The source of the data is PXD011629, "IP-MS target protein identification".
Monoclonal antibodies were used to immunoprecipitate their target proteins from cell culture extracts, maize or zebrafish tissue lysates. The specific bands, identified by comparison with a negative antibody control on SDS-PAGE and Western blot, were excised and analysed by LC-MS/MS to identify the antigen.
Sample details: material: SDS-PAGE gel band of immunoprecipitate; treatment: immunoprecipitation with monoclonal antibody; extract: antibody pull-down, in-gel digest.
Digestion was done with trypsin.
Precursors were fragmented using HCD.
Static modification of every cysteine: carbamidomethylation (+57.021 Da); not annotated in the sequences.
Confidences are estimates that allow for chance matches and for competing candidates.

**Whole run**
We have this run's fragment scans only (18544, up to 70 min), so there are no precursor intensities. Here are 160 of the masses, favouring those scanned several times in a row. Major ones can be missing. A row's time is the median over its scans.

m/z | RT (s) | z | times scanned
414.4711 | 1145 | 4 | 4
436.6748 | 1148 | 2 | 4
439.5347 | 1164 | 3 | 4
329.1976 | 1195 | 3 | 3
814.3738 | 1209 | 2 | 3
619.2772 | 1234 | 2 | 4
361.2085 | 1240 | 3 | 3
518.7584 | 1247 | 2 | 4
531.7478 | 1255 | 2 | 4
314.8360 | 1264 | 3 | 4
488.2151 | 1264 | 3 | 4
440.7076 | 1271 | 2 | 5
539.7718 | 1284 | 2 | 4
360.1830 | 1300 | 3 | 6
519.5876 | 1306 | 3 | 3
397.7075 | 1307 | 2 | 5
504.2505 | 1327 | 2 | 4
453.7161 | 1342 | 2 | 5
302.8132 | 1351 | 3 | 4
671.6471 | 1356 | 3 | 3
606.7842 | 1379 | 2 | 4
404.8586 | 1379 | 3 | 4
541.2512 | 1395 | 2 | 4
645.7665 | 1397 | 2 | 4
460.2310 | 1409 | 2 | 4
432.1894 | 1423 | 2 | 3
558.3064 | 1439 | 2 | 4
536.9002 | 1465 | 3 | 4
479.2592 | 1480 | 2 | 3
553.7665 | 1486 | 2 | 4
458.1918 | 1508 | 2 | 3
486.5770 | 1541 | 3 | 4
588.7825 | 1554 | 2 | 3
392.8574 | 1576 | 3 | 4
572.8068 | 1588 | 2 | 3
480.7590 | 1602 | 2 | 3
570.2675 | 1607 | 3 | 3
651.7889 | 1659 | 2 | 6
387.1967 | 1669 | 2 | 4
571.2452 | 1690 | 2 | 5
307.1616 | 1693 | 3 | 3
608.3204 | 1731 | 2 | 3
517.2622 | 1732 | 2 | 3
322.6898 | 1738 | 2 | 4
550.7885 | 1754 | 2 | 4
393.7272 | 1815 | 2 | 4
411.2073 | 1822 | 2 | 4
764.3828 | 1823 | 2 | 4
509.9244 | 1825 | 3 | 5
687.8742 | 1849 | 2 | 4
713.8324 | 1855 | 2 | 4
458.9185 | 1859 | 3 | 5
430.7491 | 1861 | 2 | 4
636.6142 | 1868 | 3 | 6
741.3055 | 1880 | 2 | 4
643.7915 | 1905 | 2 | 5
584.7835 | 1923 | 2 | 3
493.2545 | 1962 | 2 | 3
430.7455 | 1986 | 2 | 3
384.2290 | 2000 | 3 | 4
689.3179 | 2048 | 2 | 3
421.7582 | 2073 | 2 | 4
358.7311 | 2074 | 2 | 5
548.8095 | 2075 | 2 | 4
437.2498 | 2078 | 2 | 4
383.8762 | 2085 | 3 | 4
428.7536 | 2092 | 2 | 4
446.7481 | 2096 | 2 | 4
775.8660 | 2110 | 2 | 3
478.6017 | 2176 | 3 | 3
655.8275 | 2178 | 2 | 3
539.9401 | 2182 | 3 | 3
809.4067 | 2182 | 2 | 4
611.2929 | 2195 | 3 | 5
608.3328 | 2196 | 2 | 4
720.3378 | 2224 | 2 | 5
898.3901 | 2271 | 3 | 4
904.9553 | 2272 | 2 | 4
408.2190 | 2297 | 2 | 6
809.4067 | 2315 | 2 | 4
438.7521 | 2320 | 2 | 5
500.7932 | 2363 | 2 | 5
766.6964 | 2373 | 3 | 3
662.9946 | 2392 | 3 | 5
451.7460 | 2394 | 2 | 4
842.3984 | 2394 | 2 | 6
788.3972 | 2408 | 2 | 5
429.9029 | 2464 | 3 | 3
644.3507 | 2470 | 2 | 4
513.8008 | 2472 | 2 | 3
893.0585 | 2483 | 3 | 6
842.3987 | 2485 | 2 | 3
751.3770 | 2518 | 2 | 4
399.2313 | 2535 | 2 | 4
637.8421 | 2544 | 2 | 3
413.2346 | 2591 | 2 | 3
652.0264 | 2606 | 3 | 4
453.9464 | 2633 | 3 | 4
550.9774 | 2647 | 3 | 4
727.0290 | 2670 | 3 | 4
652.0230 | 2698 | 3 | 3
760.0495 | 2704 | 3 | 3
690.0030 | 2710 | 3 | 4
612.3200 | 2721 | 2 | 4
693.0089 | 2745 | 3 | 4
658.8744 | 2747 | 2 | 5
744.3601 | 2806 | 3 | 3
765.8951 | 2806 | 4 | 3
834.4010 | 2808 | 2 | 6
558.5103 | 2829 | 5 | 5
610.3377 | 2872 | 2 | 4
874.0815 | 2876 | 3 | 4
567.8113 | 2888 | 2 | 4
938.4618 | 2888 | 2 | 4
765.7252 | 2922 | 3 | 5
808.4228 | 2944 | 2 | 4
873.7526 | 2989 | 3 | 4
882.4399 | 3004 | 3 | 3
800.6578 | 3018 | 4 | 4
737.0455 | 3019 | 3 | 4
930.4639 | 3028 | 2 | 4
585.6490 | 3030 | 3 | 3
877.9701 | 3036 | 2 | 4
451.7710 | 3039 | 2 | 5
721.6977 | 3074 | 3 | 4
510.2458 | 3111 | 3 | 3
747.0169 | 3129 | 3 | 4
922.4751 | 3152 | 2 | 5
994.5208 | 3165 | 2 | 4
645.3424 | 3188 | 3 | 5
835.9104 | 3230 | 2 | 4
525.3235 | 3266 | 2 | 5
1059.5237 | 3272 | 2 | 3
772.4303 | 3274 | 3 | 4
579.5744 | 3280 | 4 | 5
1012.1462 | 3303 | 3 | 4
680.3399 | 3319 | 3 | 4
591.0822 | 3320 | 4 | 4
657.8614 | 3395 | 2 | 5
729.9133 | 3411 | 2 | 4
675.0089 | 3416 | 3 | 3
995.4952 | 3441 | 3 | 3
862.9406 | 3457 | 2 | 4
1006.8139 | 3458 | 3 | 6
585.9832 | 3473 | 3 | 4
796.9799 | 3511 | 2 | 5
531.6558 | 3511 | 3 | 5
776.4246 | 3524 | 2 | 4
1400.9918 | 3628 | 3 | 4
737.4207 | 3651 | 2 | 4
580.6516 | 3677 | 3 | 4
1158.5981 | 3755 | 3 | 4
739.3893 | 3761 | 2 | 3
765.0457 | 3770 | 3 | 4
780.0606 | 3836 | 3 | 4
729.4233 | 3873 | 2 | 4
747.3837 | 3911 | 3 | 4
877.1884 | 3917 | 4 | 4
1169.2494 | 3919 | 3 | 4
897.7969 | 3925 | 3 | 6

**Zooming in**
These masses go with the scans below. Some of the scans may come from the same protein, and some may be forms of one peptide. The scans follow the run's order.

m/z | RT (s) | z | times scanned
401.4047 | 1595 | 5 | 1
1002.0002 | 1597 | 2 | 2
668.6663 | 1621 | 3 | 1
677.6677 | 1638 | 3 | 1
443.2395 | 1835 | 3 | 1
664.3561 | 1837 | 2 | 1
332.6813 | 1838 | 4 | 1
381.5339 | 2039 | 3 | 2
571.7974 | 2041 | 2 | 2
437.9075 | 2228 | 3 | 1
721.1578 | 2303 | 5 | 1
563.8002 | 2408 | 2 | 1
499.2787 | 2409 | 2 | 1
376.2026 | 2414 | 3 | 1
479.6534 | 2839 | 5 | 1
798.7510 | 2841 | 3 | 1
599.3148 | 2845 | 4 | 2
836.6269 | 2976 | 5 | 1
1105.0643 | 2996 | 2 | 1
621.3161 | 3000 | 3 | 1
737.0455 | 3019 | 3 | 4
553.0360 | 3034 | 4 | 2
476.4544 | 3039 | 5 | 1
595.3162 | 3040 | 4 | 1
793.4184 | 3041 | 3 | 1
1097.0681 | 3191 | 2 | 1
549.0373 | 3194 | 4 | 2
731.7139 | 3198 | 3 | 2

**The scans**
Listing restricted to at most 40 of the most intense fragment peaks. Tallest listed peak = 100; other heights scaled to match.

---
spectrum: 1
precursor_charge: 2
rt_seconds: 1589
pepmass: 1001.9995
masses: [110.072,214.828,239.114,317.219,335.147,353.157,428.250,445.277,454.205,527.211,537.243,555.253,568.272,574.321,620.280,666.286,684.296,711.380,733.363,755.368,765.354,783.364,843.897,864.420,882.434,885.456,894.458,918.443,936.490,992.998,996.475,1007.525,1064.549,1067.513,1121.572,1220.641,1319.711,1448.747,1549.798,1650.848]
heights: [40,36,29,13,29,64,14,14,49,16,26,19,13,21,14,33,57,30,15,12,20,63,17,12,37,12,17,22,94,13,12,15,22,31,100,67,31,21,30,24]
Assignment: SQHTTEVVGGAPQHEQIGK
Posterior probability: 99%
Runners-up: none
Interpreted peaks: 317.22 y3 +IGK | 445.28 y4 +Q | 574.32 y5 +E | 711.38 y6 +H | 936.49 y8 +PQ | 1007.53 y9 +A | 1064.55 y10 +G | 1121.57 y11 +G | 1220.64 y12 +V | 1319.71 y13 +V | 1448.75 y14 +E | 1549.80 y15 +T | 1650.85 y16 +T | 894.46 y17++ +H | 353.16 b3 +SQH | 454.21 b4 +T | 555.25 b5 +T | 684.30 b6 +E | 783.36 b7 +V | 882.43 b8 +V | 996.48 b10 +GG | 1067.51 b11 +A | 843.90 b16++ | 428.25 y4-NH3 | 885.46 y17-H2O++ | 335.15 b3-H2O | 537.24 b5-H2O | 666.29 b6-H2O | 765.35 b7-H2O | 864.42 b8-H2O | 755.37 a7 | 993.00 precursor-H2O++ | 239.11 int HT | 620.28 int PQHEQ | 733.36 int PQHEQI | 110.07 imm. H

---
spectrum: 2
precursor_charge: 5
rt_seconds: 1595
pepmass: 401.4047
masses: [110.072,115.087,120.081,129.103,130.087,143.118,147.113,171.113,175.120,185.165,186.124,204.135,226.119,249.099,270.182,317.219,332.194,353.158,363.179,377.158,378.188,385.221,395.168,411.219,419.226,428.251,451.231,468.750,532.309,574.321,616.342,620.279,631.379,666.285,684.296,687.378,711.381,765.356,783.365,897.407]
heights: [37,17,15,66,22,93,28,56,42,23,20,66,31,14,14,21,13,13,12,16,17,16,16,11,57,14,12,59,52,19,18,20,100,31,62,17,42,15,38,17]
The same neutral mass as scan 1, at another charge and at about the same time. Shared peaks include that scan's b3, b6, b7, y3, y5 and y6.
Assignment: SQHTTEVVGGAPQHEQIGK
Posterior probability: 99%
Runners-up: none
Interpreted peaks: 147.11 y1 +K | 204.14 y2 +G | 317.22 y3 +I | 574.32 y5 +EQ | 711.38 y6 +H | 468.75 y8++ +PQ | 353.16 b3 +SQH | 684.30 b6 +TTE | 783.37 b7 +V | 129.10 y1-H2O | 130.09 y1-NH3 | 186.12 y2-H2O | 428.25 y4-NH3 | 411.22 y7-H2O++ | 666.29 b6-H2O | 765.36 b7-H2O | 226.12 int GAP | 363.18 int PQH | 377.16 int QHE-H2O | 395.17 int QHE | 620.28 int PQHEQ | 110.07 imm. H

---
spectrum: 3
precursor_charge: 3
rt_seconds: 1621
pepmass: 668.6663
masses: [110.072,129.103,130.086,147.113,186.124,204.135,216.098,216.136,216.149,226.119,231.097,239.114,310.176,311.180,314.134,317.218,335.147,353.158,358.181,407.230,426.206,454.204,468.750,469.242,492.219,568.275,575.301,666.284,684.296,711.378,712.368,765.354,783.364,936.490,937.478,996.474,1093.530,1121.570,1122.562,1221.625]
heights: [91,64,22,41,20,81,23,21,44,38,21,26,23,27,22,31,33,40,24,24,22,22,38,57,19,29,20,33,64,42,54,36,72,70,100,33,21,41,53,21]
Compared with scan 2, the neutral mass is about 0.99 Da heavier. Recurring here: that scan's b3, b6, b7, y1, y2 and y3. Moved by the same mass, divided by the ion's charge: scan 2's y5 to 575.30, y6 to 712.37, y8++ to 469.24.
Assignment: SQHTTEVVGGAPQHEQ[+0.9840]IGK
Posterior probability: 85%
Runners-up: SQHTTEVVGGAPQ[+0.9840]HEQIGK 10%
Too few site-determining ions to place the modification firmly.
Interpreted peaks (first sequence): 147.11 y1 +K | 204.14 y2 +G | 317.22 y3 +I | 575.30 y5 +EQ[+0.9840] | 712.37 y6 +H | 937.48 y8 +PQ | 469.24 y8++ | 1122.56 y11 +GGA | 1221.63 y12 +V | 216.10 b2 +SQ | 353.16 b3 +H | 454.20 b4 +T | 684.30 b6 +TE | 783.36 b7 +V | 996.47 b10 +VGG | 129.10 y1-H2O | 130.09 y1-NH3 | 186.12 y2-H2O | 335.15 b3-H2O | 666.28 b6-H2O | 765.35 b7-H2O | 226.12 int PQ | 231.10 int TE | 239.11 int HT | 492.22 int PQHE | 110.07 imm. H

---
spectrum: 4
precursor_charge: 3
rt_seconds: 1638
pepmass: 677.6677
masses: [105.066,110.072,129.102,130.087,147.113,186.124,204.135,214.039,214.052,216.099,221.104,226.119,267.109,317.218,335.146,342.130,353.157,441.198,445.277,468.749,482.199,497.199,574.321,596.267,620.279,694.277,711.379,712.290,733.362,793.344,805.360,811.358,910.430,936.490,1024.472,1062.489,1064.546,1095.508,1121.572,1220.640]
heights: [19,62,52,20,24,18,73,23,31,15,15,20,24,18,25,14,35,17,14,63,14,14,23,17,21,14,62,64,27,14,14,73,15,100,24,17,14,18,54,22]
Relative to scan 2, this peptide measures about 27.99 Da heavier. Shared peaks include that scan's b3, y1, y2, y3, y5, y6 and y8++. Shifted by that mass: scan 2's b6 to 712.29, b7 to 811.36.
Assignment: SQHT[+27.9949]TEVVGGAPQHEQIGK
Posterior probability: 85%
Runners-up: SQHTT[+27.9949]EVVGGAPQHEQIGK 5%
Too few site-determining ions to place the modification firmly.
Interpreted peaks (first sequence): 147.11 y1 +K | 204.14 y2 +G | 317.22 y3 +I | 445.28 y4 +Q | 574.32 y5 +E | 711.38 y6 +H | 936.49 y8 +PQ | 468.75 y8++ | 1064.55 y10 +GA | 1121.57 y11 +G | 1220.64 y12 +V | 216.10 b2 +SQ | 353.16 b3 +H | 482.20 b4 +T[+27.9949] | 712.29 b6 +TE | 811.36 b7 +V | 910.43 b8 +V | 1024.47 b10 +GG | 1095.51 b11 +A | 129.10 y1-H2O | 130.09 y1-NH3 | 186.12 y2-H2O | 335.15 b3-H2O | 694.28 b6-H2O | 793.34 b7-H2O | 226.12 int PQ | 267.11 int HT[+27.9949] | 497.20 int HT[+27.9949]TE | 620.28 int PQHEQ | 733.36 int PQHEQI | 110.07 imm. H

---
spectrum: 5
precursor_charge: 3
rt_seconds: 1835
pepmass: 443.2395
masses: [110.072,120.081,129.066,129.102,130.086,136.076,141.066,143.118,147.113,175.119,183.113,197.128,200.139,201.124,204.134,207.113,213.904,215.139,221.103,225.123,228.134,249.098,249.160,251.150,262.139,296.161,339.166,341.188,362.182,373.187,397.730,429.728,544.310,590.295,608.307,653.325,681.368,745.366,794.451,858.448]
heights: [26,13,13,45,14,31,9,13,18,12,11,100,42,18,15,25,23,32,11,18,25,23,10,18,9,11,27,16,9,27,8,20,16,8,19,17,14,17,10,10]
Assignment: ELNILHEM[+15.9949]KGK
Posterior probability: 99%
Runners-up: none
Interpreted peaks: 147.11 y1 +K | 204.13 y2 +G | 608.31 y5 +EM[+15.9949]K | 745.37 y6 +H | 373.19 y6++ | 858.45 y7 +L | 429.73 y7++ | 129.10 y1-H2O | 130.09 y1-NH3 | 544.31 y5-CH4SO | 590.30 y5-H2O | 681.37 y6-CH4SO | 341.19 y6-CH4SO++ | 794.45 y7-CH4SO | 397.73 y7-CH4SO++ | 225.12 b2-H2O | 339.17 b3-H2O | 215.14 a2 | 110.07 imm. H

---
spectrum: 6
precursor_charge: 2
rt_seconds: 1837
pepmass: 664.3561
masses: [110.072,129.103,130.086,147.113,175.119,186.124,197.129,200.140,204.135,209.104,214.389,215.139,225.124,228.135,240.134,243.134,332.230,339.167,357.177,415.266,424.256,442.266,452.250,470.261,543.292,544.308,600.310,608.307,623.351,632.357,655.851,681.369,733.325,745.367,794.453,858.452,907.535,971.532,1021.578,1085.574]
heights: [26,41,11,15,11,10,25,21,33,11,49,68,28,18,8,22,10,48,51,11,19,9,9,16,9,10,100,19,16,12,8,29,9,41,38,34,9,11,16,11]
Same neutral mass as scan 5, in a different charge state and at about the same time. Recurring here: that scan's y1, y2, y5, y6 and y7.
Assignment: ELNILHEM[+15.9949]KGK
Posterior probability: 99%
Runners-up: none
Interpreted peaks: 147.11 y1 +K | 204.14 y2 +G | 332.23 y3 +K | 608.31 y5 +EM[+15.9949] | 745.37 y6 +H | 858.45 y7 +L | 971.53 y8 +I | 1085.57 y9 +N | 543.29 y9++ | 243.13 b2 +EL | 357.18 b3 +N | 470.26 b4 +I | 129.10 y1-H2O | 130.09 y1-NH3 | 186.12 y2-H2O | 415.27 y4-CH4SO | 544.31 y5-CH4SO | 681.37 y6-CH4SO | 794.45 y7-CH4SO | 907.54 y8-CH4SO | 1021.58 y9-CH4SO | 225.12 b2-H2O | 339.17 b3-H2O | 452.25 b4-H2O | 215.14 a2 | 442.27 a4 | 632.36 precursor-CH4SO++ | 200.14 int LN-CO | 228.14 int LN | 110.07 imm. H

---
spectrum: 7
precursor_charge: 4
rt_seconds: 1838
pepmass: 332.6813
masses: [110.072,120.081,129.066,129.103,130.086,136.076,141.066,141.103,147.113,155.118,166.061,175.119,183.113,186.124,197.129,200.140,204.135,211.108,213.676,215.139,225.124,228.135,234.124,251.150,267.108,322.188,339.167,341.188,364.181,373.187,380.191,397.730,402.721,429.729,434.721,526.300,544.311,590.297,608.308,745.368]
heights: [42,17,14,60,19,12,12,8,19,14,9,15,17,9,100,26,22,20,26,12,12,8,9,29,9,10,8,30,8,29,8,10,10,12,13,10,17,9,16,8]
Same neutral mass as scan 5, at another charge and at about the same time. Recurring here: scan 5's y1, y2, y5, y6, y6++ and y7++.
Assignment: ELNILHEM[+15.9949]KGK
Posterior probability: 99%
Runners-up: none
Interpreted peaks: 147.11 y1 +K | 204.14 y2 +G | 608.31 y5 +EM[+15.9949]K | 745.37 y6 +H | 373.19 y6++ | 429.73 y7++ +L | 129.10 y1-H2O | 130.09 y1-NH3 | 186.12 y2-H2O | 544.31 y5-CH4SO | 590.30 y5-H2O | 341.19 y6-CH4SO++ | 364.18 y6-H2O++ | 397.73 y7-CH4SO++ | 225.12 b2-H2O | 339.17 b3-H2O | 215.14 a2 | 380.19 int LHE | 110.07 imm. H

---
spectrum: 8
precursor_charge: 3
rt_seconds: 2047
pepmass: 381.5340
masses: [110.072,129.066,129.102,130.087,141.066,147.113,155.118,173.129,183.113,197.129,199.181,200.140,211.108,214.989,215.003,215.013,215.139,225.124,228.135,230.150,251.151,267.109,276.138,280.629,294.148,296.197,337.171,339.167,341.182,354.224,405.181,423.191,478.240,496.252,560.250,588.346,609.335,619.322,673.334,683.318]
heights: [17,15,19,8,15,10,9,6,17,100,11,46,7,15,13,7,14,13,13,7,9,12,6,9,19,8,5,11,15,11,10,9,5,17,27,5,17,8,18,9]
Compared with scan 7, this peptide measures about 185.12 Da lighter. Recurring here: that scan's y1. Moved by the same mass, divided by the ion's charge: that scan's y5 to 423.19 (y3 here), y6 to 560.25 (y4 here), y6++ to 280.63 (y4++ here), y7++ to 337.17 (y5++ here).
Assignment: ELNILHEM[+15.9949]K
Posterior probability: 99%
Runners-up: none
Interpreted peaks: 147.11 y1 +K | 294.15 y2 +M[+15.9949] | 423.19 y3 +E | 560.25 y4 +H | 280.63 y4++ | 673.33 y5 +L | 337.17 y5++ | 129.10 y1-H2O | 130.09 y1-NH3 | 230.15 y2-CH4SO | 276.14 y2-H2O | 405.18 y3-H2O | 496.25 y4-CH4SO | 609.34 y5-CH4SO | 225.12 b2-H2O | 339.17 b3-H2O | 215.14 a2 | 110.07 imm. H

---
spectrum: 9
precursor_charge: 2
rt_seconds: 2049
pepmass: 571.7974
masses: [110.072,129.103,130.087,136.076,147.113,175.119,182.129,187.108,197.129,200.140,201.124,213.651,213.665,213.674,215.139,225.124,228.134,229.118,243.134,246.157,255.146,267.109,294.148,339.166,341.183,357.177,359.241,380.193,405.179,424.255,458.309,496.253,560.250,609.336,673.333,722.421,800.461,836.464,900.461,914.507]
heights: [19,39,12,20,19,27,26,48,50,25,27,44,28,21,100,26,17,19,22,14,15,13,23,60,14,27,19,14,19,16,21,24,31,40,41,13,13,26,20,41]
The same neutral mass as scan 8, in a different charge state and at about the same time. Recurring here: scan 8's y1, y2, y4 and y5.
Assignment: ELNILHEM[+15.9949]K
Posterior probability: 99%
Runners-up: none
Interpreted peaks: 147.11 y1 +K | 294.15 y2 +M[+15.9949] | 560.25 y4 +HE | 673.33 y5 +L | 900.46 y7 +NI | 243.13 b2 +EL | 357.18 b3 +N | 129.10 y1-H2O | 130.09 y1-NH3 | 405.18 y3-H2O | 496.25 y4-CH4SO | 609.34 y5-CH4SO | 722.42 y6-CH4SO | 836.46 y7-CH4SO | 225.12 b2-H2O | 339.17 b3-H2O | 215.14 a2 | 380.19 int LHE | 110.07 imm. H

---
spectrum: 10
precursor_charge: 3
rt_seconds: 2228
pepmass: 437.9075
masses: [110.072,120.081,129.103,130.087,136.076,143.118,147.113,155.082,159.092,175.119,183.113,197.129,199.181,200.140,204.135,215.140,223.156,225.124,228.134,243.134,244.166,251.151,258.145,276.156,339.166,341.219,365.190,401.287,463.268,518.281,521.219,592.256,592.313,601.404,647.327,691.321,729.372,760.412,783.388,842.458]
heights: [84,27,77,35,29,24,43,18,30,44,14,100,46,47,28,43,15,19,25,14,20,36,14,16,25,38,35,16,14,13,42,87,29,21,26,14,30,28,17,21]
Against scan 7, this peptide measures about 16.00 Da lighter. Shared peaks include that scan's y1 and y2. Moved by the same mass, divided by the ion's charge: that scan's y5 to 592.31, y6 to 729.37, y6++ to 365.19.
Assignment: ELNILHEMKGK
Posterior probability: 99%
Runners-up: none
Interpreted peaks: 147.11 y1 +K | 204.14 y2 +G | 463.27 y4 +MK | 592.31 y5 +E | 729.37 y6 +H | 365.19 y6++ | 842.46 y7 +L | 243.13 b2 +EL | 129.10 y1-H2O | 130.09 y1-NH3 | 225.12 b2-H2O | 339.17 b3-H2O | 215.14 a2 | 341.22 int LNI | 110.07 imm. H

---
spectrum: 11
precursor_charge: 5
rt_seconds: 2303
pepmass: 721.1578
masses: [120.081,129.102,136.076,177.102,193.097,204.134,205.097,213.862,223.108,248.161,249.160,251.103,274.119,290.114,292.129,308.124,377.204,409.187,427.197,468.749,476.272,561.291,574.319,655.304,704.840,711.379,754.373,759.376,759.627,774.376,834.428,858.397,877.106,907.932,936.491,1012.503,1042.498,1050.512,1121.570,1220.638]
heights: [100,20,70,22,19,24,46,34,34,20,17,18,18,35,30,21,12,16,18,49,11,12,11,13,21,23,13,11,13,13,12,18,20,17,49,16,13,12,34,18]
Compared with scan 2, the neutral mass is about 1598.77 Da heavier. The peaks in common include scan 2's y2, y5, y6 and y8++.
Assignment: FGSYLGYSVGAGHFRSQHTTEVVGGAPQHEQIGK
Posterior probability: 90%
Runners-up: none
Interpreted peaks: 204.13 y2 +GK | 574.32 y5 +EQI | 711.38 y6 +H | 936.49 y8 +PQ | 468.75 y8++ | 1121.57 y11 +GGA | 561.29 y11++ | 1220.64 y12 +V | 205.10 b2 +FG | 292.13 b3 +S | 907.93 b17++ | 129.10 y1-H2O | 274.12 b3-H2O | 177.10 a2 | 223.11 int SY-CO | 251.10 int SY | 290.11 int GSY-H2O | 308.12 int GSY | 120.08 imm. F | 136.08 imm. Y

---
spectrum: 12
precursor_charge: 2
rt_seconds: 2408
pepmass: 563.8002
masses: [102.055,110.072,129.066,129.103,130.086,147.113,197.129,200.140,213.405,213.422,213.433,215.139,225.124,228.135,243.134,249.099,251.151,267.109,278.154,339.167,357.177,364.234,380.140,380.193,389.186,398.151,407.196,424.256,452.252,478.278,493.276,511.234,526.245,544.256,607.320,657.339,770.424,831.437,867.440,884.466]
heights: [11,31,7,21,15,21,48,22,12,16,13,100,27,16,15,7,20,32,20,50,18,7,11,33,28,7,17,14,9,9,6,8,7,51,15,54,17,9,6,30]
Compared with scan 8, this peptide measures about 15.99 Da lighter. Shared peaks include scan 8's y1. Moved by the same mass: that scan's y2 to 278.15, y3 to 407.20, y4 to 544.26, y5 to 657.34.
Assignment: ELNILHEMK
Posterior probability: 99%
Runners-up: none
Interpreted peaks: 147.11 y1 +K | 278.15 y2 +M | 407.20 y3 +E | 544.26 y4 +H | 657.34 y5 +L | 770.42 y6 +I | 884.47 y7 +N | 243.13 b2 +EL | 357.18 b3 +N | 129.10 y1-H2O | 130.09 y1-NH3 | 389.19 y3-H2O | 526.25 y4-H2O | 867.44 y7-NH3 | 225.12 b2-H2O | 339.17 b3-H2O | 452.25 b4-H2O | 831.44 b7-H2O | 102.06 a1 | 215.14 a2 | 200.14 int LN-CO | 228.14 int LN | 249.10 int HE-H2O | 251.15 int LH | 267.11 int HE | 364.23 int ILH | 380.14 int HEM-H2O | 380.19 int LHE | 398.15 int HEM | 478.28 int NILH | 493.28 int ILHE | 511.23 int LHEM | 110.07 imm. H

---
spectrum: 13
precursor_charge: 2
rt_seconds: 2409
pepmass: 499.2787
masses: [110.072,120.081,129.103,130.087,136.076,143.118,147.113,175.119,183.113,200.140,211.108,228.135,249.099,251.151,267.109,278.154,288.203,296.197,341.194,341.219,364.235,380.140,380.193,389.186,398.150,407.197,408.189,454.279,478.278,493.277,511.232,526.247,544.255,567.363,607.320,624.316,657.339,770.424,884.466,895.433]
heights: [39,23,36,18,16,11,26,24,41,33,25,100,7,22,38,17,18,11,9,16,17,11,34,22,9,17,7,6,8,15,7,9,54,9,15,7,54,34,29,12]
Against scan 12, the neutral mass is about 129.04 Da lighter. Recurring here: that scan's y1, y2, y3, y4, y5, y6 and y7. Shifted by that mass: that scan's b3 to 228.14 (b2 here).
Assignment: LNILHEMK
Posterior probability: 99%
Runners-up: none
Interpreted peaks: 147.11 y1 +K | 278.15 y2 +M | 407.20 y3 +E | 544.26 y4 +H | 657.34 y5 +L | 770.42 y6 +I | 884.47 y7 +N | 228.14 b2 +LN | 341.22 b3 +I | 129.10 y1-H2O | 130.09 y1-NH3 | 389.19 y3-H2O | 526.25 y4-H2O | 211.11 b2-NH3 | 200.14 a2 | 249.10 int HE-H2O | 251.15 int LH | 267.11 int HE | 364.24 int ILH | 380.14 int HEM-H2O | 380.19 int LHE | 398.15 int HEM | 478.28 int NILH | 493.28 int ILHE | 511.23 int LHEM | 110.07 imm. H

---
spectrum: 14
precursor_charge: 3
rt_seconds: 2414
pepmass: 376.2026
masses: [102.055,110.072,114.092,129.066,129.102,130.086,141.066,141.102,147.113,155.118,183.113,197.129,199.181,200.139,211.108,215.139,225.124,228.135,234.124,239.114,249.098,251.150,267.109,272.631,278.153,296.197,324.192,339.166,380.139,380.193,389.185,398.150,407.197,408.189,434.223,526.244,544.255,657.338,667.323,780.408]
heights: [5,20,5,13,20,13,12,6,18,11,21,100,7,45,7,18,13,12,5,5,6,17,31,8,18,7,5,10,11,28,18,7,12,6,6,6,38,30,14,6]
The same neutral mass as scan 12, in a different charge state and at about the same time. The peaks in common include that scan's y1, y2, y3, y4 and y5.
Assignment: ELNILHEMK
Posterior probability: 99%
Runners-up: none
Interpreted peaks: 147.11 y1 +K | 278.15 y2 +M | 407.20 y3 +E | 544.26 y4 +H | 272.63 y4++ | 657.34 y5 +L | 129.10 y1-H2O | 130.09 y1-NH3 | 389.19 y3-H2O | 526.24 y4-H2O | 434.22 y7-NH3++ | 225.12 b2-H2O | 339.17 b3-H2O | 102.06 a1 | 215.14 a2 | 380.14 int HEM-H2O | 380.19 int LHE | 398.15 int HEM | 110.07 imm. H

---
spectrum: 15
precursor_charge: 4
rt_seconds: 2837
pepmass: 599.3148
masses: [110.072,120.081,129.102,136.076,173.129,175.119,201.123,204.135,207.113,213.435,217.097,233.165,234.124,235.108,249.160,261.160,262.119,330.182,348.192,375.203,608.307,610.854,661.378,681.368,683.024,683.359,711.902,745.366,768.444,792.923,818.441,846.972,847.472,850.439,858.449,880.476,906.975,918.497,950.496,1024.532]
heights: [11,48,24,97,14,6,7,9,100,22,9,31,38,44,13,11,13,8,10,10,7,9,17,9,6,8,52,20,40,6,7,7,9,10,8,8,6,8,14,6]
Against scan 6, this peptide measures about 1066.53 Da heavier. Shared peaks include that scan's y2, y5, y6 and y7.
Assignment: AYIFSIDEKELNILHEM[+15.9949]KGK
Posterior probability: 99%
Runners-up: none
Interpreted peaks: 204.14 y2 +GK | 608.31 y5 +EM[+15.9949]K | 745.37 y6 +H | 858.45 y7 +L | 792.92 y13++ | 850.44 y14++ +D | 906.98 y15++ +I | 950.50 y16++ +S | 683.02 y17+++ +F | 235.11 b2 +AY | 348.19 b3 +I | 129.10 y1-H2O | 681.37 y6-CH4SO | 818.44 y14-CH4SO++ | 918.50 y16-CH4SO++ | 217.10 b2-H2O | 330.18 b3-H2O | 207.11 a2 | 173.13 int SI-CO | 201.12 int SI | 233.17 int IF-CO | 261.16 int IF | 110.07 imm. H | 120.08 imm. F | 136.08 imm. Y | 683.36 y17+++ iso1

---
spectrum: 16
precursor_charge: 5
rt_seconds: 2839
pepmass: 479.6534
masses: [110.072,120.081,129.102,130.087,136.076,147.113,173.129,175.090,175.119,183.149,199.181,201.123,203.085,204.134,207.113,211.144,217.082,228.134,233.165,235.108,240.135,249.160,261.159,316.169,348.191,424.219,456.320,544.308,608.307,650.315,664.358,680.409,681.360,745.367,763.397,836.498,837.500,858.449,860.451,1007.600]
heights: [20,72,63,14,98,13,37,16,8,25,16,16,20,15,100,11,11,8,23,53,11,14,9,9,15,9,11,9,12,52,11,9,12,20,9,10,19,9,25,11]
The same neutral mass as scan 15, in a different charge state and at about the same time. The peaks in common include scan 15's b2, b3, y2, y5, y6 and y7.
Assignment: AYIFSIDEKELNILHEM[+15.9949]KGK
Posterior probability: 90%
Runners-up: none
Interpreted peaks: 147.11 y1 +K | 204.13 y2 +G | 240.14 y4++ +M[+15.9949]K | 608.31 y5 +E | 745.37 y6 +H | 858.45 y7 +L | 664.36 y11++ | 235.11 b2 +AY | 348.19 b3 +I | 129.10 y1-H2O | 130.09 y1-NH3 | 544.31 y5-CH4SO | 207.11 a2 | 173.13 int SI-CO | 201.12 int SI | 228.13 int LN | 233.17 int IF-CO | 261.16 int IF | 110.07 imm. H | 120.08 imm. F | 136.08 imm. Y

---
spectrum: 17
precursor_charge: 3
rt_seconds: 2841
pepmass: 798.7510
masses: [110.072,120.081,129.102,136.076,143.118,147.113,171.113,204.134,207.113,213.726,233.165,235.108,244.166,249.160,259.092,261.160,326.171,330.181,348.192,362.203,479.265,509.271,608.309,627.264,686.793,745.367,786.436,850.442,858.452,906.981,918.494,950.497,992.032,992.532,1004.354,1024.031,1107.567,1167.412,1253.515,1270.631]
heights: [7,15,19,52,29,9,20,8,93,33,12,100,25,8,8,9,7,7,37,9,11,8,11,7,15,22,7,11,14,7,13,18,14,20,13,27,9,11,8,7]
The same neutral mass as scan 16, at another charge and at about the same time. Shared peaks include scan 16's b2, b3, y1, y2, y5, y6 and y7.
Assignment: AYIFSIDEKELNILHEM[+15.9949]KGK
Posterior probability: 99%
Runners-up: none
Interpreted peaks: 147.11 y1 +K | 204.13 y2 +G | 479.27 y4 +M[+15.9949]K | 608.31 y5 +E | 745.37 y6 +H | 858.45 y7 +L | 850.44 y14++ | 906.98 y15++ +I | 950.50 y16++ +S | 1024.03 y17++ +F | 235.11 b2 +AY | 348.19 b3 +I | 129.10 y1-H2O | 918.49 y16-CH4SO++ | 992.03 y17-CH4SO++ | 330.18 b3-H2O | 207.11 a2 | 233.17 int IF-CO | 261.16 int IF | 110.07 imm. H | 120.08 imm. F | 136.08 imm. Y | 992.53 y17-CH4SO++ iso1

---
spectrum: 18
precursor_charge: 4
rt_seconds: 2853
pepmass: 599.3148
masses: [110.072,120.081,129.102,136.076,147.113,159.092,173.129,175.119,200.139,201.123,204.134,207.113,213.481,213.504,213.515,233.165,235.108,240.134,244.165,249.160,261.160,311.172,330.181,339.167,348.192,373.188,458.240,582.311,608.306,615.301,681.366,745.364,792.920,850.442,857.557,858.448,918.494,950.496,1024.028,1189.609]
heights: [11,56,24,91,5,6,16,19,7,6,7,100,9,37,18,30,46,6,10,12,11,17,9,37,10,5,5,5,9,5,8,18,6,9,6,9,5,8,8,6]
Same precursor as scan 15 and at about the same time. Shared peaks include scan 15's b3, y2, y5, y6, y7, y13++, y14++ and y16++.
Assignment: AYIFSIDEKELNILHEM[+15.9949]KGK
Posterior probability: 99%
Runners-up: none
Interpreted peaks: 147.11 y1 +K | 204.13 y2 +G | 240.13 y4++ +M[+15.9949]K | 608.31 y5 +E | 745.36 y6 +H | 373.19 y6++ | 858.45 y7 +L | 792.92 y13++ | 850.44 y14++ +D | 950.50 y16++ +SI | 1024.03 y17++ +F | 235.11 b2 +AY | 348.19 b3 +I | 129.10 y1-H2O | 681.37 y6-CH4SO | 918.49 y16-CH4SO++ | 330.18 b3-H2O | 207.11 a2 | 173.13 int SI-CO | 201.12 int SI | 233.17 int IF-CO | 261.16 int IF | 110.07 imm. H | 120.08 imm. F | 136.08 imm. Y

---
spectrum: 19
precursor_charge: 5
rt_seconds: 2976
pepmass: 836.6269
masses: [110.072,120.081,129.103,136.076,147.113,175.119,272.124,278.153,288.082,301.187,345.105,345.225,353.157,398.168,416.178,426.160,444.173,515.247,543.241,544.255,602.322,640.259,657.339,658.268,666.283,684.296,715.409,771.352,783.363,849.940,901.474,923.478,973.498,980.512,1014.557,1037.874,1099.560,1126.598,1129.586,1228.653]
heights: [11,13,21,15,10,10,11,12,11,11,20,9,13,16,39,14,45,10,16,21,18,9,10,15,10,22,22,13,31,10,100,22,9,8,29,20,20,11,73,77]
Assignment: SQHTTEVVGGAPQHEQIGKAYIFSIDEKELNILHEMK via the M+2 peak
Posterior probability: 85%
Runners-up: none
Interpreted peaks: 147.11 y1 +K | 278.15 y2 +M | 544.26 y4 +HE | 657.34 y5 +L | 1126.60 y9 | 849.94 y14++ | 923.48 y15++ +F | 353.16 b3 +SQH | 684.30 b6 +TTE | 783.36 b7 +V | 129.10 y1-H2O | 666.28 b6-H2O | 771.35 b15-NH3++ | 110.07 imm. H | 120.08 imm. F | 136.08 imm. Y

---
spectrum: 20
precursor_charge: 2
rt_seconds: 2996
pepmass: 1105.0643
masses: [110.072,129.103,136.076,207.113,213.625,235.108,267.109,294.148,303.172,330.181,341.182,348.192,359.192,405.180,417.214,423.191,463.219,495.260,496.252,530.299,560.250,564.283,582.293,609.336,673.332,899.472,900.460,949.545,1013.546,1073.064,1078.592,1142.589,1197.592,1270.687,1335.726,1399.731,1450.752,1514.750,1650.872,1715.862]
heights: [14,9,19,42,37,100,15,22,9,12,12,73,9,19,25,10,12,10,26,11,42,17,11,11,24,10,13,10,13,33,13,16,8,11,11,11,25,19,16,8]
Relative to scan 15, this peptide measures about 185.12 Da lighter. The peaks in common include that scan's b2 and b3. Shifted by that mass: that scan's y5 to 423.19 (y3 here), y6 to 560.25 (y4 here), y7 to 673.33 (y5 here).
Assignment: AYIFSIDEKELNILHEM[+15.9949]K
Posterior probability: 99%
Runners-up: none
Interpreted peaks: 294.15 y2 +M[+15.9949]K | 423.19 y3 +E | 560.25 y4 +H | 673.33 y5 +L | 900.46 y7 +NI | 1013.55 y8 +L | 1142.59 y9 +E | 1270.69 y10 +K | 1399.73 y11 +E | 1514.75 y12 +D | 235.11 b2 +AY | 348.19 b3 +I | 495.26 b4 +F | 582.29 b5 +S | 129.10 y1-H2O | 359.19 y3-CH4SO | 405.18 y3-H2O | 496.25 y4-CH4SO | 609.34 y5-CH4SO | 949.55 y8-CH4SO | 1078.59 y9-CH4SO | 1335.73 y11-CH4SO | 1450.75 y12-CH4SO | 1650.87 y14-CH4SO | 330.18 b3-H2O | 564.28 b5-H2O | 207.11 a2 | 1073.06 precursor-CH4SO++ | 267.11 int HE | 463.22 int FSID | 110.07 imm. H | 136.08 imm. Y

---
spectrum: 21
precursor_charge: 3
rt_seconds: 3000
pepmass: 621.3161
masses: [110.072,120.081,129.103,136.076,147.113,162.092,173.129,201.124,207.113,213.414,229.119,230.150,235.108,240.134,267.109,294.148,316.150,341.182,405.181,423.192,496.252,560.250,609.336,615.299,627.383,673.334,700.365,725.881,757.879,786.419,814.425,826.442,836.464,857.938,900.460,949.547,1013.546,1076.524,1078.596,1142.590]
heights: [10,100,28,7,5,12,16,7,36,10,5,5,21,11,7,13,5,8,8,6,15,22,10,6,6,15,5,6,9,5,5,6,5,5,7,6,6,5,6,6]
Compared with scan 20, this peptide measures about 347.19 Da lighter. The peaks in common include scan 20's y2, y3, y4, y5, y7, y8 and y9. Moved by the same mass: that scan's b5 to 235.11 (b2 here).
Assignment: FSIDEKELNILHEM[+15.9949]K
Posterior probability: 99%
Runners-up: none
Interpreted peaks: 147.11 y1 +K | 294.15 y2 +M[+15.9949] | 423.19 y3 +E | 560.25 y4 +H | 673.33 y5 +L | 786.42 y6 +I | 900.46 y7 +N | 1013.55 y8 +L | 1142.59 y9 +E | 700.37 y11++ +EK | 757.88 y12++ +D | 814.43 y13++ +I | 857.94 y14++ +S | 235.11 b2 +FS | 1076.52 b9 | 129.10 y1-H2O | 230.15 y2-CH4SO | 405.18 y3-H2O | 496.25 y4-CH4SO | 609.34 y5-CH4SO | 836.46 y7-CH4SO | 949.55 y8-CH4SO | 1078.60 y9-CH4SO | 725.88 y12-CH4SO++ | 207.11 a2 | 173.13 int SI-CO | 201.12 int SI | 229.12 int ID | 267.11 int HE | 316.15 int SID | 110.07 imm. H | 120.08 imm. F

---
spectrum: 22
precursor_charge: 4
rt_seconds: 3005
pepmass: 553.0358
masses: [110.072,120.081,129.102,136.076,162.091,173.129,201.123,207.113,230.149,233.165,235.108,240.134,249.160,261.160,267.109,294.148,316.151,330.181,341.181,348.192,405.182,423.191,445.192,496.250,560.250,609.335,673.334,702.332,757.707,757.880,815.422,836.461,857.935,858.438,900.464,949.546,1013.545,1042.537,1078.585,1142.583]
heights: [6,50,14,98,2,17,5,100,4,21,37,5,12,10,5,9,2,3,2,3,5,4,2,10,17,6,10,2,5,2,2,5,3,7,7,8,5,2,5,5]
Same neutral mass as scan 20, at another charge and at about the same time. The peaks in common include scan 20's b3, y2, y3, y4, y5, y7, y8 and y9.
Assignment: AYIFSIDEKELNILHEM[+15.9949]K
Posterior probability: 99%
Runners-up: none
Interpreted peaks: 294.15 y2 +M[+15.9949]K | 423.19 y3 +E | 560.25 y4 +H | 673.33 y5 +L | 900.46 y7 +NI | 1013.55 y8 +L | 1142.58 y9 +E | 757.88 y12++ +DEK | 857.94 y14++ +SI | 235.11 b2 +AY | 348.19 b3 +I | 129.10 y1-H2O | 230.15 y2-CH4SO | 405.18 y3-H2O | 496.25 y4-CH4SO | 609.34 y5-CH4SO | 836.46 y7-CH4SO | 949.55 y8-CH4SO | 1078.59 y9-CH4SO | 330.18 b3-H2O | 207.11 a2 | 173.13 int SI-CO | 201.12 int SI | 233.17 int IF-CO | 261.16 int IF | 267.11 int HE | 316.15 int SID | 445.19 int SIDE | 110.07 imm. H | 120.08 imm. F | 136.08 imm. Y

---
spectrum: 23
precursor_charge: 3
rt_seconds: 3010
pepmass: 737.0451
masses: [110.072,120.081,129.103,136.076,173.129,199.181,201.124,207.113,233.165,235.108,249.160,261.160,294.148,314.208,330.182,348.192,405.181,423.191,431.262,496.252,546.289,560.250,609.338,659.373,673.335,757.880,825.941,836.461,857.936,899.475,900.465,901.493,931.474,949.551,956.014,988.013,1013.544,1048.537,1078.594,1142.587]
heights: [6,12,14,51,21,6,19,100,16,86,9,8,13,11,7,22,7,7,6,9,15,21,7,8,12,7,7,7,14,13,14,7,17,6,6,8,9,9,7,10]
Same neutral mass as scan 20, at another charge and at about the same time. Shared peaks include that scan's b3, y2, y3, y4, y5, y7, y8 and y9.
Assignment: AYIFSIDEKELNILHEM[+15.9949]K
Posterior probability: 99%
Runners-up: none
Interpreted peaks: 294.15 y2 +M[+15.9949]K | 423.19 y3 +E | 560.25 y4 +H | 673.34 y5 +L | 900.47 y7 +NI | 1013.54 y8 +L | 1142.59 y9 +E | 757.88 y12++ +DEK | 857.94 y14++ +SI | 931.47 y15++ +F | 988.01 y16++ +I | 235.11 b2 +AY | 348.19 b3 +I | 129.10 y1-H2O | 405.18 y3-H2O | 496.25 y4-CH4SO | 609.34 y5-CH4SO | 836.46 y7-CH4SO | 949.55 y8-CH4SO | 1078.59 y9-CH4SO | 825.94 y14-CH4SO++ | 899.48 y15-CH4SO++ | 956.01 y16-CH4SO++ | 330.18 b3-H2O | 207.11 a2 | 173.13 int SI-CO | 201.12 int SI | 233.17 int IF-CO | 261.16 int IF | 110.07 imm. H | 120.08 imm. F | 136.08 imm. Y

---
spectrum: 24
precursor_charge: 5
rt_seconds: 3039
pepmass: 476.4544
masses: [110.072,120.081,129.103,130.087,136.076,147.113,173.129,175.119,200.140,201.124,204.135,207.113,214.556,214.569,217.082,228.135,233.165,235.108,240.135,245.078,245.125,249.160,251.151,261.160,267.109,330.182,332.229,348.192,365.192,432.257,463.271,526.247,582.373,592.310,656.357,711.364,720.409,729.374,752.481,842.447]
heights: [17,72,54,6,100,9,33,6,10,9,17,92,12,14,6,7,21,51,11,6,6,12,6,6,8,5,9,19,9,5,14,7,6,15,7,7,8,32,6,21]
Compared with scan 15, the neutral mass is about 15.99 Da lighter. Shared peaks include that scan's b2, b3 and y2. Moved by the same mass: that scan's y5 to 592.31, y6 to 729.37, y7 to 842.45.
Assignment: AYIFSIDEKELNILHEMKGK
Posterior probability: 99%
Runners-up: none
Interpreted peaks: 147.11 y1 +K | 204.14 y2 +G | 332.23 y3 +K | 463.27 y4 +M | 592.31 y5 +E | 729.37 y6 +H | 365.19 y6++ | 842.45 y7 +L | 656.36 y11++ | 720.41 y12++ +K | 235.11 b2 +AY | 348.19 b3 +I | 129.10 y1-H2O | 130.09 y1-NH3 | 711.36 y6-H2O | 330.18 b3-H2O | 207.11 a2 | 173.13 int SI-CO | 200.14 int LN-CO | 201.12 int SI | 217.08 int DE-CO | 228.14 int LN | 233.17 int IF-CO | 245.08 int DE | 251.15 int LH | 261.16 int IF | 267.11 int HE | 526.25 int HEMK | 110.07 imm. H | 120.08 imm. F | 136.08 imm. Y

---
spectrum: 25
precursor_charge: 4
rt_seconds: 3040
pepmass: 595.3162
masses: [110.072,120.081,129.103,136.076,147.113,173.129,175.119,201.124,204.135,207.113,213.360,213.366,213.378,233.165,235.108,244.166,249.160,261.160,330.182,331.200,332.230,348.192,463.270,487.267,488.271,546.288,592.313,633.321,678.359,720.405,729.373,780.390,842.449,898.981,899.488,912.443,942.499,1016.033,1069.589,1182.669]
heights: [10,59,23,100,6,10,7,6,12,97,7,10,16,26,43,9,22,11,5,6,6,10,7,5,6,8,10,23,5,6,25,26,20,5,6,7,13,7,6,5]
The same neutral mass as scan 24, in a different charge state and at about the same time. Recurring here: that scan's y1, y2, y3, y4, y5, y6, y7 and y12++.
Assignment: AYIFSIDEKELNILHEMKGK
Posterior probability: 99%
Runners-up: none
Interpreted peaks: 147.11 y1 +K | 204.14 y2 +G | 332.23 y3 +K | 463.27 y4 +M | 592.31 y5 +E | 729.37 y6 +H | 842.45 y7 +L | 1069.59 y9 +NI | 1182.67 y10 +L | 720.41 y12++ +KE | 898.98 y15++ +IDE | 942.50 y16++ +S | 1016.03 y17++ +F | 235.11 b2 +AY | 348.19 b3 +I | 129.10 y1-H2O | 330.18 b3-H2O | 207.11 a2 | 173.13 int SI-CO | 201.12 int SI | 233.17 int IF-CO | 261.16 int IF | 110.07 imm. H | 120.08 imm. F | 136.08 imm. Y | 899.49 y15++ iso1
Another precursor seems to contribute: SGQSALYDALFSSQSPK (3+, m/z 595.96): 244.17 y2 | 331.20 y3 | 546.29 y5 | 633.32 y6 | 780.39 y7

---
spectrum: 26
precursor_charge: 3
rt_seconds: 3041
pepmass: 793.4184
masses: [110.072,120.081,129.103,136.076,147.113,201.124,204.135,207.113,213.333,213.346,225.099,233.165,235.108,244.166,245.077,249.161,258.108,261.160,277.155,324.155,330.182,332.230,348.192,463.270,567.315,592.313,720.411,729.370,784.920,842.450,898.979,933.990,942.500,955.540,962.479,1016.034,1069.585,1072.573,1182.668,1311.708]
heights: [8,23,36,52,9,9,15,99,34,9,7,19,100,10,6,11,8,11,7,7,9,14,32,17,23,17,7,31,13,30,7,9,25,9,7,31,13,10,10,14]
The same neutral mass as scan 24, at another charge and at about the same time. Shared peaks include that scan's y1, y2, y3, y4, y5, y6, y7 and y12++.
Assignment: AYIFSIDEKELNILHEMKGK
Posterior probability: 99%
Runners-up: none
Interpreted peaks: 147.11 y1 +K | 204.14 y2 +G | 332.23 y3 +K | 463.27 y4 +M | 592.31 y5 +E | 729.37 y6 +H | 842.45 y7 +L | 955.54 y8 +I | 1069.59 y9 +N | 1182.67 y10 +L | 1311.71 y11 +E | 720.41 y12++ +K | 784.92 y13++ +E | 898.98 y15++ +ID | 942.50 y16++ +S | 1016.03 y17++ +F | 1072.57 y18++ +I | 235.11 b2 +AY | 348.19 b3 +I | 129.10 y1-H2O | 933.99 y16-NH3++ | 330.18 b3-H2O | 207.11 a2 | 201.12 int SI | 233.17 int IF-CO | 245.08 int DE | 249.16 int YI-CO | 261.16 int IF | 277.16 int YI | 110.07 imm. H | 120.08 imm. F | 136.08 imm. Y

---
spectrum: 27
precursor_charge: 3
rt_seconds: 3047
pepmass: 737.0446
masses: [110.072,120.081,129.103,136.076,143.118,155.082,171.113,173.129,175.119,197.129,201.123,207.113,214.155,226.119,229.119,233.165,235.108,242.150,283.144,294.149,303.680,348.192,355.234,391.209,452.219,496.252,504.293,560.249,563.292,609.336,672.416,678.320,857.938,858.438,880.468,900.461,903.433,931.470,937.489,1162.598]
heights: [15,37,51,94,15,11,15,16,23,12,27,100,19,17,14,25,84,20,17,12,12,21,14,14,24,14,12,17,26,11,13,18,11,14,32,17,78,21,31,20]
The same precursor as scan 23. Shared peaks include that scan's b2, b3, y2, y4, y7, y14++ and y15++.
Assignment: AYIFSIDEKELNILHEM[+15.9949]K
Posterior probability: 90%
Runners-up: none
Interpreted peaks: 294.15 y2 +M[+15.9949]K | 560.25 y4 +HE | 900.46 y7 +NIL | 857.94 y14++ | 931.47 y15++ +F | 235.11 b2 +AY | 348.19 b3 +I | 129.10 y1-H2O | 496.25 y4-CH4SO | 609.34 y5-CH4SO | 207.11 a2 | 173.13 int SI-CO | 201.12 int SI | 229.12 int ID | 110.07 imm. H | 120.08 imm. F | 136.08 imm. Y | 858.44 y14++ iso1

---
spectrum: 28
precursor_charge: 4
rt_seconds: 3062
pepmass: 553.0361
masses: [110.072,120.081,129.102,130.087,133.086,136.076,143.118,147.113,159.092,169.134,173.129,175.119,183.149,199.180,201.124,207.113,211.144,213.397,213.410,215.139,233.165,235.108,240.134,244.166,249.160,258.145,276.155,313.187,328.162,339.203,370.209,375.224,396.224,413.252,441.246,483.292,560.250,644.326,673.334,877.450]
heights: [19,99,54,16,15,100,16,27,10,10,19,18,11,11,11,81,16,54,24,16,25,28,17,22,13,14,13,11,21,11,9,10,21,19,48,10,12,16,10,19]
The same precursor as scan 22. The peaks in common include scan 22's b2, y4 and y5.
Assignment: AYIFSIDEKELNILHEM[+15.9949]K
Posterior probability: 60%
Runners-up: none
Interpreted peaks: 147.11 y1 +K | 560.25 y4 +HEM[+15.9949] | 673.33 y5 +L | 235.11 b2 +AY | 129.10 y1-H2O | 130.09 y1-NH3 | 328.16 y5-H2O++ | 207.11 a2 | 173.13 int SI-CO | 201.12 int SI | 240.13 int EK-H2O | 258.15 int EK | 110.07 imm. H | 120.08 imm. F | 136.08 imm. Y

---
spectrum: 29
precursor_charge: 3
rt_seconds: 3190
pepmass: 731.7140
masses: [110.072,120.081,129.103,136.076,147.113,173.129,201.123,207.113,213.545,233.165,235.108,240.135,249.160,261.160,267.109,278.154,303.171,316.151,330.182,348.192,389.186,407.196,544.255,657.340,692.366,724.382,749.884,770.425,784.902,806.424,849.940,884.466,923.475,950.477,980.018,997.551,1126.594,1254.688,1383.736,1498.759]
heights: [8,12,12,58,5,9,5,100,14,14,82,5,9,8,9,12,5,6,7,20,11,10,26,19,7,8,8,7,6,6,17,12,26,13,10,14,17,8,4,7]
Relative to scan 27, this peptide measures about 15.99 Da lighter. Recurring here: scan 27's b2 and b3. Moved by the same mass, divided by the ion's charge: that scan's y2 to 278.15, y4 to 544.26, y7 to 884.47, y14++ to 849.94, y15++ to 923.48.
Assignment: AYIFSIDEKELNILHEMK
Posterior probability: 99%
Runners-up: none
Interpreted peaks: 147.11 y1 +K | 278.15 y2 +M | 407.20 y3 +E | 544.26 y4 +H | 657.34 y5 +L | 770.43 y6 +I | 884.47 y7 +N | 997.55 y8 +L | 1126.59 y9 +E | 1254.69 y10 +K | 1383.74 y11 +E | 692.37 y11++ | 1498.76 y12 +D | 749.88 y12++ | 806.42 y13++ +I | 849.94 y14++ +S | 923.48 y15++ +F | 980.02 y16++ +I | 235.11 b2 +AY | 348.19 b3 +I | 129.10 y1-H2O | 389.19 y3-H2O | 330.18 b3-H2O | 207.11 a2 | 173.13 int SI-CO | 201.12 int SI | 233.17 int IF-CO | 261.16 int IF | 267.11 int HE | 316.15 int SID | 110.07 imm. H | 120.08 imm. F | 136.08 imm. Y

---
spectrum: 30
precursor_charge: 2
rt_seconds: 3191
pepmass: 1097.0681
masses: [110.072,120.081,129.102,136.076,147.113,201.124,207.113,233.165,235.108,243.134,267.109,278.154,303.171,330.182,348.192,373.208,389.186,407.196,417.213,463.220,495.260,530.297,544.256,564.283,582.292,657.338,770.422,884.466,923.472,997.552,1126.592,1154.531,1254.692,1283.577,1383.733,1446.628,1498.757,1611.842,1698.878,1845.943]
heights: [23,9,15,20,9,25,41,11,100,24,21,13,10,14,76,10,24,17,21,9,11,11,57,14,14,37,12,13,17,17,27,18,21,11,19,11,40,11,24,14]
The same neutral mass as scan 29, in a different charge state and at about the same time. Shared peaks include that scan's y6, y7, y8, y9, y10, y11, y12 and y15++.
Assignment: AYIFSIDEKELNILHEMK
Posterior probability: 99%
Runners-up: none
Interpreted peaks: 147.11 y1 +K | 278.15 y2 +M | 407.20 y3 +E | 544.26 y4 +H | 657.34 y5 +L | 770.42 y6 +I | 884.47 y7 +N | 997.55 y8 +L | 1126.59 y9 +E | 1254.69 y10 +K | 1383.73 y11 +E | 1498.76 y12 +D | 1611.84 y13 +I | 1698.88 y14 +S | 1845.94 y15 +F | 923.47 y15++ | 235.11 b2 +AY | 348.19 b3 +I | 495.26 b4 +F | 582.29 b5 +S | 129.10 y1-H2O | 389.19 y3-H2O | 330.18 b3-H2O | 564.28 b5-H2O | 207.11 a2 | 201.12 int SI | 243.13 int EL | 267.11 int HE | 463.22 int FSID | 110.07 imm. H | 120.08 imm. F | 136.08 imm. Y

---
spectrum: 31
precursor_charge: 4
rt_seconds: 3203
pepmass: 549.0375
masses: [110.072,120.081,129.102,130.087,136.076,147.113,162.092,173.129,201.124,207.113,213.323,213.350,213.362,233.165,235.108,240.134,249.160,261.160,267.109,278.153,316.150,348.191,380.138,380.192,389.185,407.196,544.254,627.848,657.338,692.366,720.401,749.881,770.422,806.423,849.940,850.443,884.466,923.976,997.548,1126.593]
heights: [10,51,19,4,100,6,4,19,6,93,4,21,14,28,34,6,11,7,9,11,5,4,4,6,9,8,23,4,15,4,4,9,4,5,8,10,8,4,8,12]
The same neutral mass as scan 29, at another charge and at about the same time. Shared peaks include scan 29's y6, y7, y8, y9, y11++, y12++, y13++ and y14++.
Assignment: AYIFSIDEKELNILHEMK
Posterior probability: 99%
Runners-up: none
Interpreted peaks: 147.11 y1 +K | 278.15 y2 +M | 407.20 y3 +E | 544.25 y4 +H | 657.34 y5 +L | 770.42 y6 +I | 884.47 y7 +N | 997.55 y8 +L | 1126.59 y9 +E | 627.85 y10++ +K | 692.37 y11++ +E | 749.88 y12++ +D | 806.42 y13++ +I | 849.94 y14++ +S | 235.11 b2 +AY | 348.19 b3 +I | 129.10 y1-H2O | 130.09 y1-NH3 | 389.19 y3-H2O | 207.11 a2 | 173.13 int SI-CO | 201.12 int SI | 233.17 int IF-CO | 261.16 int IF | 267.11 int HE | 316.15 int SID | 380.19 int LHE | 110.07 imm. H | 120.08 imm. F | 136.08 imm. Y | 850.44 y14++ iso1

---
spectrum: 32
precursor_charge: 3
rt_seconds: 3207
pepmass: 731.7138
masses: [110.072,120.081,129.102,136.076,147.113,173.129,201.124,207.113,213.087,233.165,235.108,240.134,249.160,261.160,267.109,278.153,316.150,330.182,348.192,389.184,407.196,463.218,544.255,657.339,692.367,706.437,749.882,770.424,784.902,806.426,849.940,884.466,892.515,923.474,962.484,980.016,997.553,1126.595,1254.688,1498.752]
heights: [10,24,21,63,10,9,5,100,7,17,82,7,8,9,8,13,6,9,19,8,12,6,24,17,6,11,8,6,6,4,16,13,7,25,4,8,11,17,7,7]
Same precursor as scan 29 and at about the same time. The peaks in common include that scan's y10, y11++, y12, y12++, y13++, y14++, y15++ and y16++.
Assignment: AYIFSIDEKELNILHEMK
Posterior probability: 99%
Runners-up: none
Interpreted peaks: 147.11 y1 +K | 278.15 y2 +M | 407.20 y3 +E | 544.26 y4 +H | 657.34 y5 +L | 770.42 y6 +I | 884.47 y7 +N | 997.55 y8 +L | 1126.60 y9 +E | 1254.69 y10 +K | 692.37 y11++ +E | 1498.75 y12 +D | 749.88 y12++ | 806.43 y13++ +I | 849.94 y14++ +S | 923.47 y15++ +F | 980.02 y16++ +I | 235.11 b2 +AY | 348.19 b3 +I | 129.10 y1-H2O | 389.18 y3-H2O | 330.18 b3-H2O | 207.11 a2 | 173.13 int SI-CO | 201.12 int SI | 233.17 int IF-CO | 261.16 int IF | 267.11 int HE | 316.15 int SID | 463.22 int FSID | 110.07 imm. H | 120.08 imm. F | 136.08 imm. Y

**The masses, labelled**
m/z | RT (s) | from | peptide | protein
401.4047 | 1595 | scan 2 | SQHTTEVVGGAPQHEQIGK | ITGA4
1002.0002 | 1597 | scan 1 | SQHTTEVVGGAPQHEQIGK | ITGA4
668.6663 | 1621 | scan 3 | SQHTTEVVGGAPQHEQ[+0.9840]IGK (site uncertain) | ITGA4
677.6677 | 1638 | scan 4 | SQHT[+27.9949]TEVVGGAPQHEQIGK (site uncertain) | ITGA4
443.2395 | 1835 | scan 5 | ELNILHEM[+15.9949]KGK | ITGA4
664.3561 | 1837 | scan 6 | ELNILHEM[+15.9949]KGK | ITGA4
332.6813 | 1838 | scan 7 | ELNILHEM[+15.9949]KGK | ITGA4
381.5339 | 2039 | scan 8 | ELNILHEM[+15.9949]K | ITGA4
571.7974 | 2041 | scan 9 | ELNILHEM[+15.9949]K | ITGA4
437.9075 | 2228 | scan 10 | ELNILHEMKGK | ITGA4
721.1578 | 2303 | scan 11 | FGSYLGYSVGAGHFRSQHTTEVVGGAPQHEQIGK | ITGA4
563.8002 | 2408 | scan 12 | ELNILHEMK | ITGA4
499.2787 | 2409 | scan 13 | LNILHEMK | ITGA4
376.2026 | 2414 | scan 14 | ELNILHEMK | ITGA4
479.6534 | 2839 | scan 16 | AYIFSIDEKELNILHEM[+15.9949]KGK | ITGA4
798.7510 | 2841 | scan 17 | AYIFSIDEKELNILHEM[+15.9949]KGK | ITGA4
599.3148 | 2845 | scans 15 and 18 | AYIFSIDEKELNILHEM[+15.9949]KGK | ITGA4
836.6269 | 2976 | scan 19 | SQHTTEVVGGAPQHEQIGKAYIFSIDEKELNILHEMK via the M+2 peak | ITGA4
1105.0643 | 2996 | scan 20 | AYIFSIDEKELNILHEM[+15.9949]K | ITGA4
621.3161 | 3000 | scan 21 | FSIDEKELNILHEM[+15.9949]K | ITGA4
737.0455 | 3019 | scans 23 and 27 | AYIFSIDEKELNILHEM[+15.9949]K | ITGA4
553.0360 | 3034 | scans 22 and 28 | AYIFSIDEKELNILHEM[+15.9949]K | ITGA4
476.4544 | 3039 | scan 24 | AYIFSIDEKELNILHEMKGK | ITGA4
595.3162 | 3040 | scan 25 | AYIFSIDEKELNILHEMKGK | ITGA4
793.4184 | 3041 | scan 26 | AYIFSIDEKELNILHEMKGK | ITGA4
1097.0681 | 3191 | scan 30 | AYIFSIDEKELNILHEMK | ITGA4
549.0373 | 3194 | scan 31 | AYIFSIDEKELNILHEMK | ITGA4
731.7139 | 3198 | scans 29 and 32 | AYIFSIDEKELNILHEMK | ITGA4

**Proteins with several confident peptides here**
- Scans 1, 2, 3, 4, 5, 6, 7, 8, 9, 10, 11, 12, 13, 14, 15, 16, 17, 18, 19, 20, 21, 22, 23, 24, 25, 26, 27, 29, 30, 31 and 32: 9 peptides of Integrin alpha-4 (ITGA4, P13612, Homo sapiens). These scans cover residues 247-300 of its 1032 residues. Scan 28 may belong here too.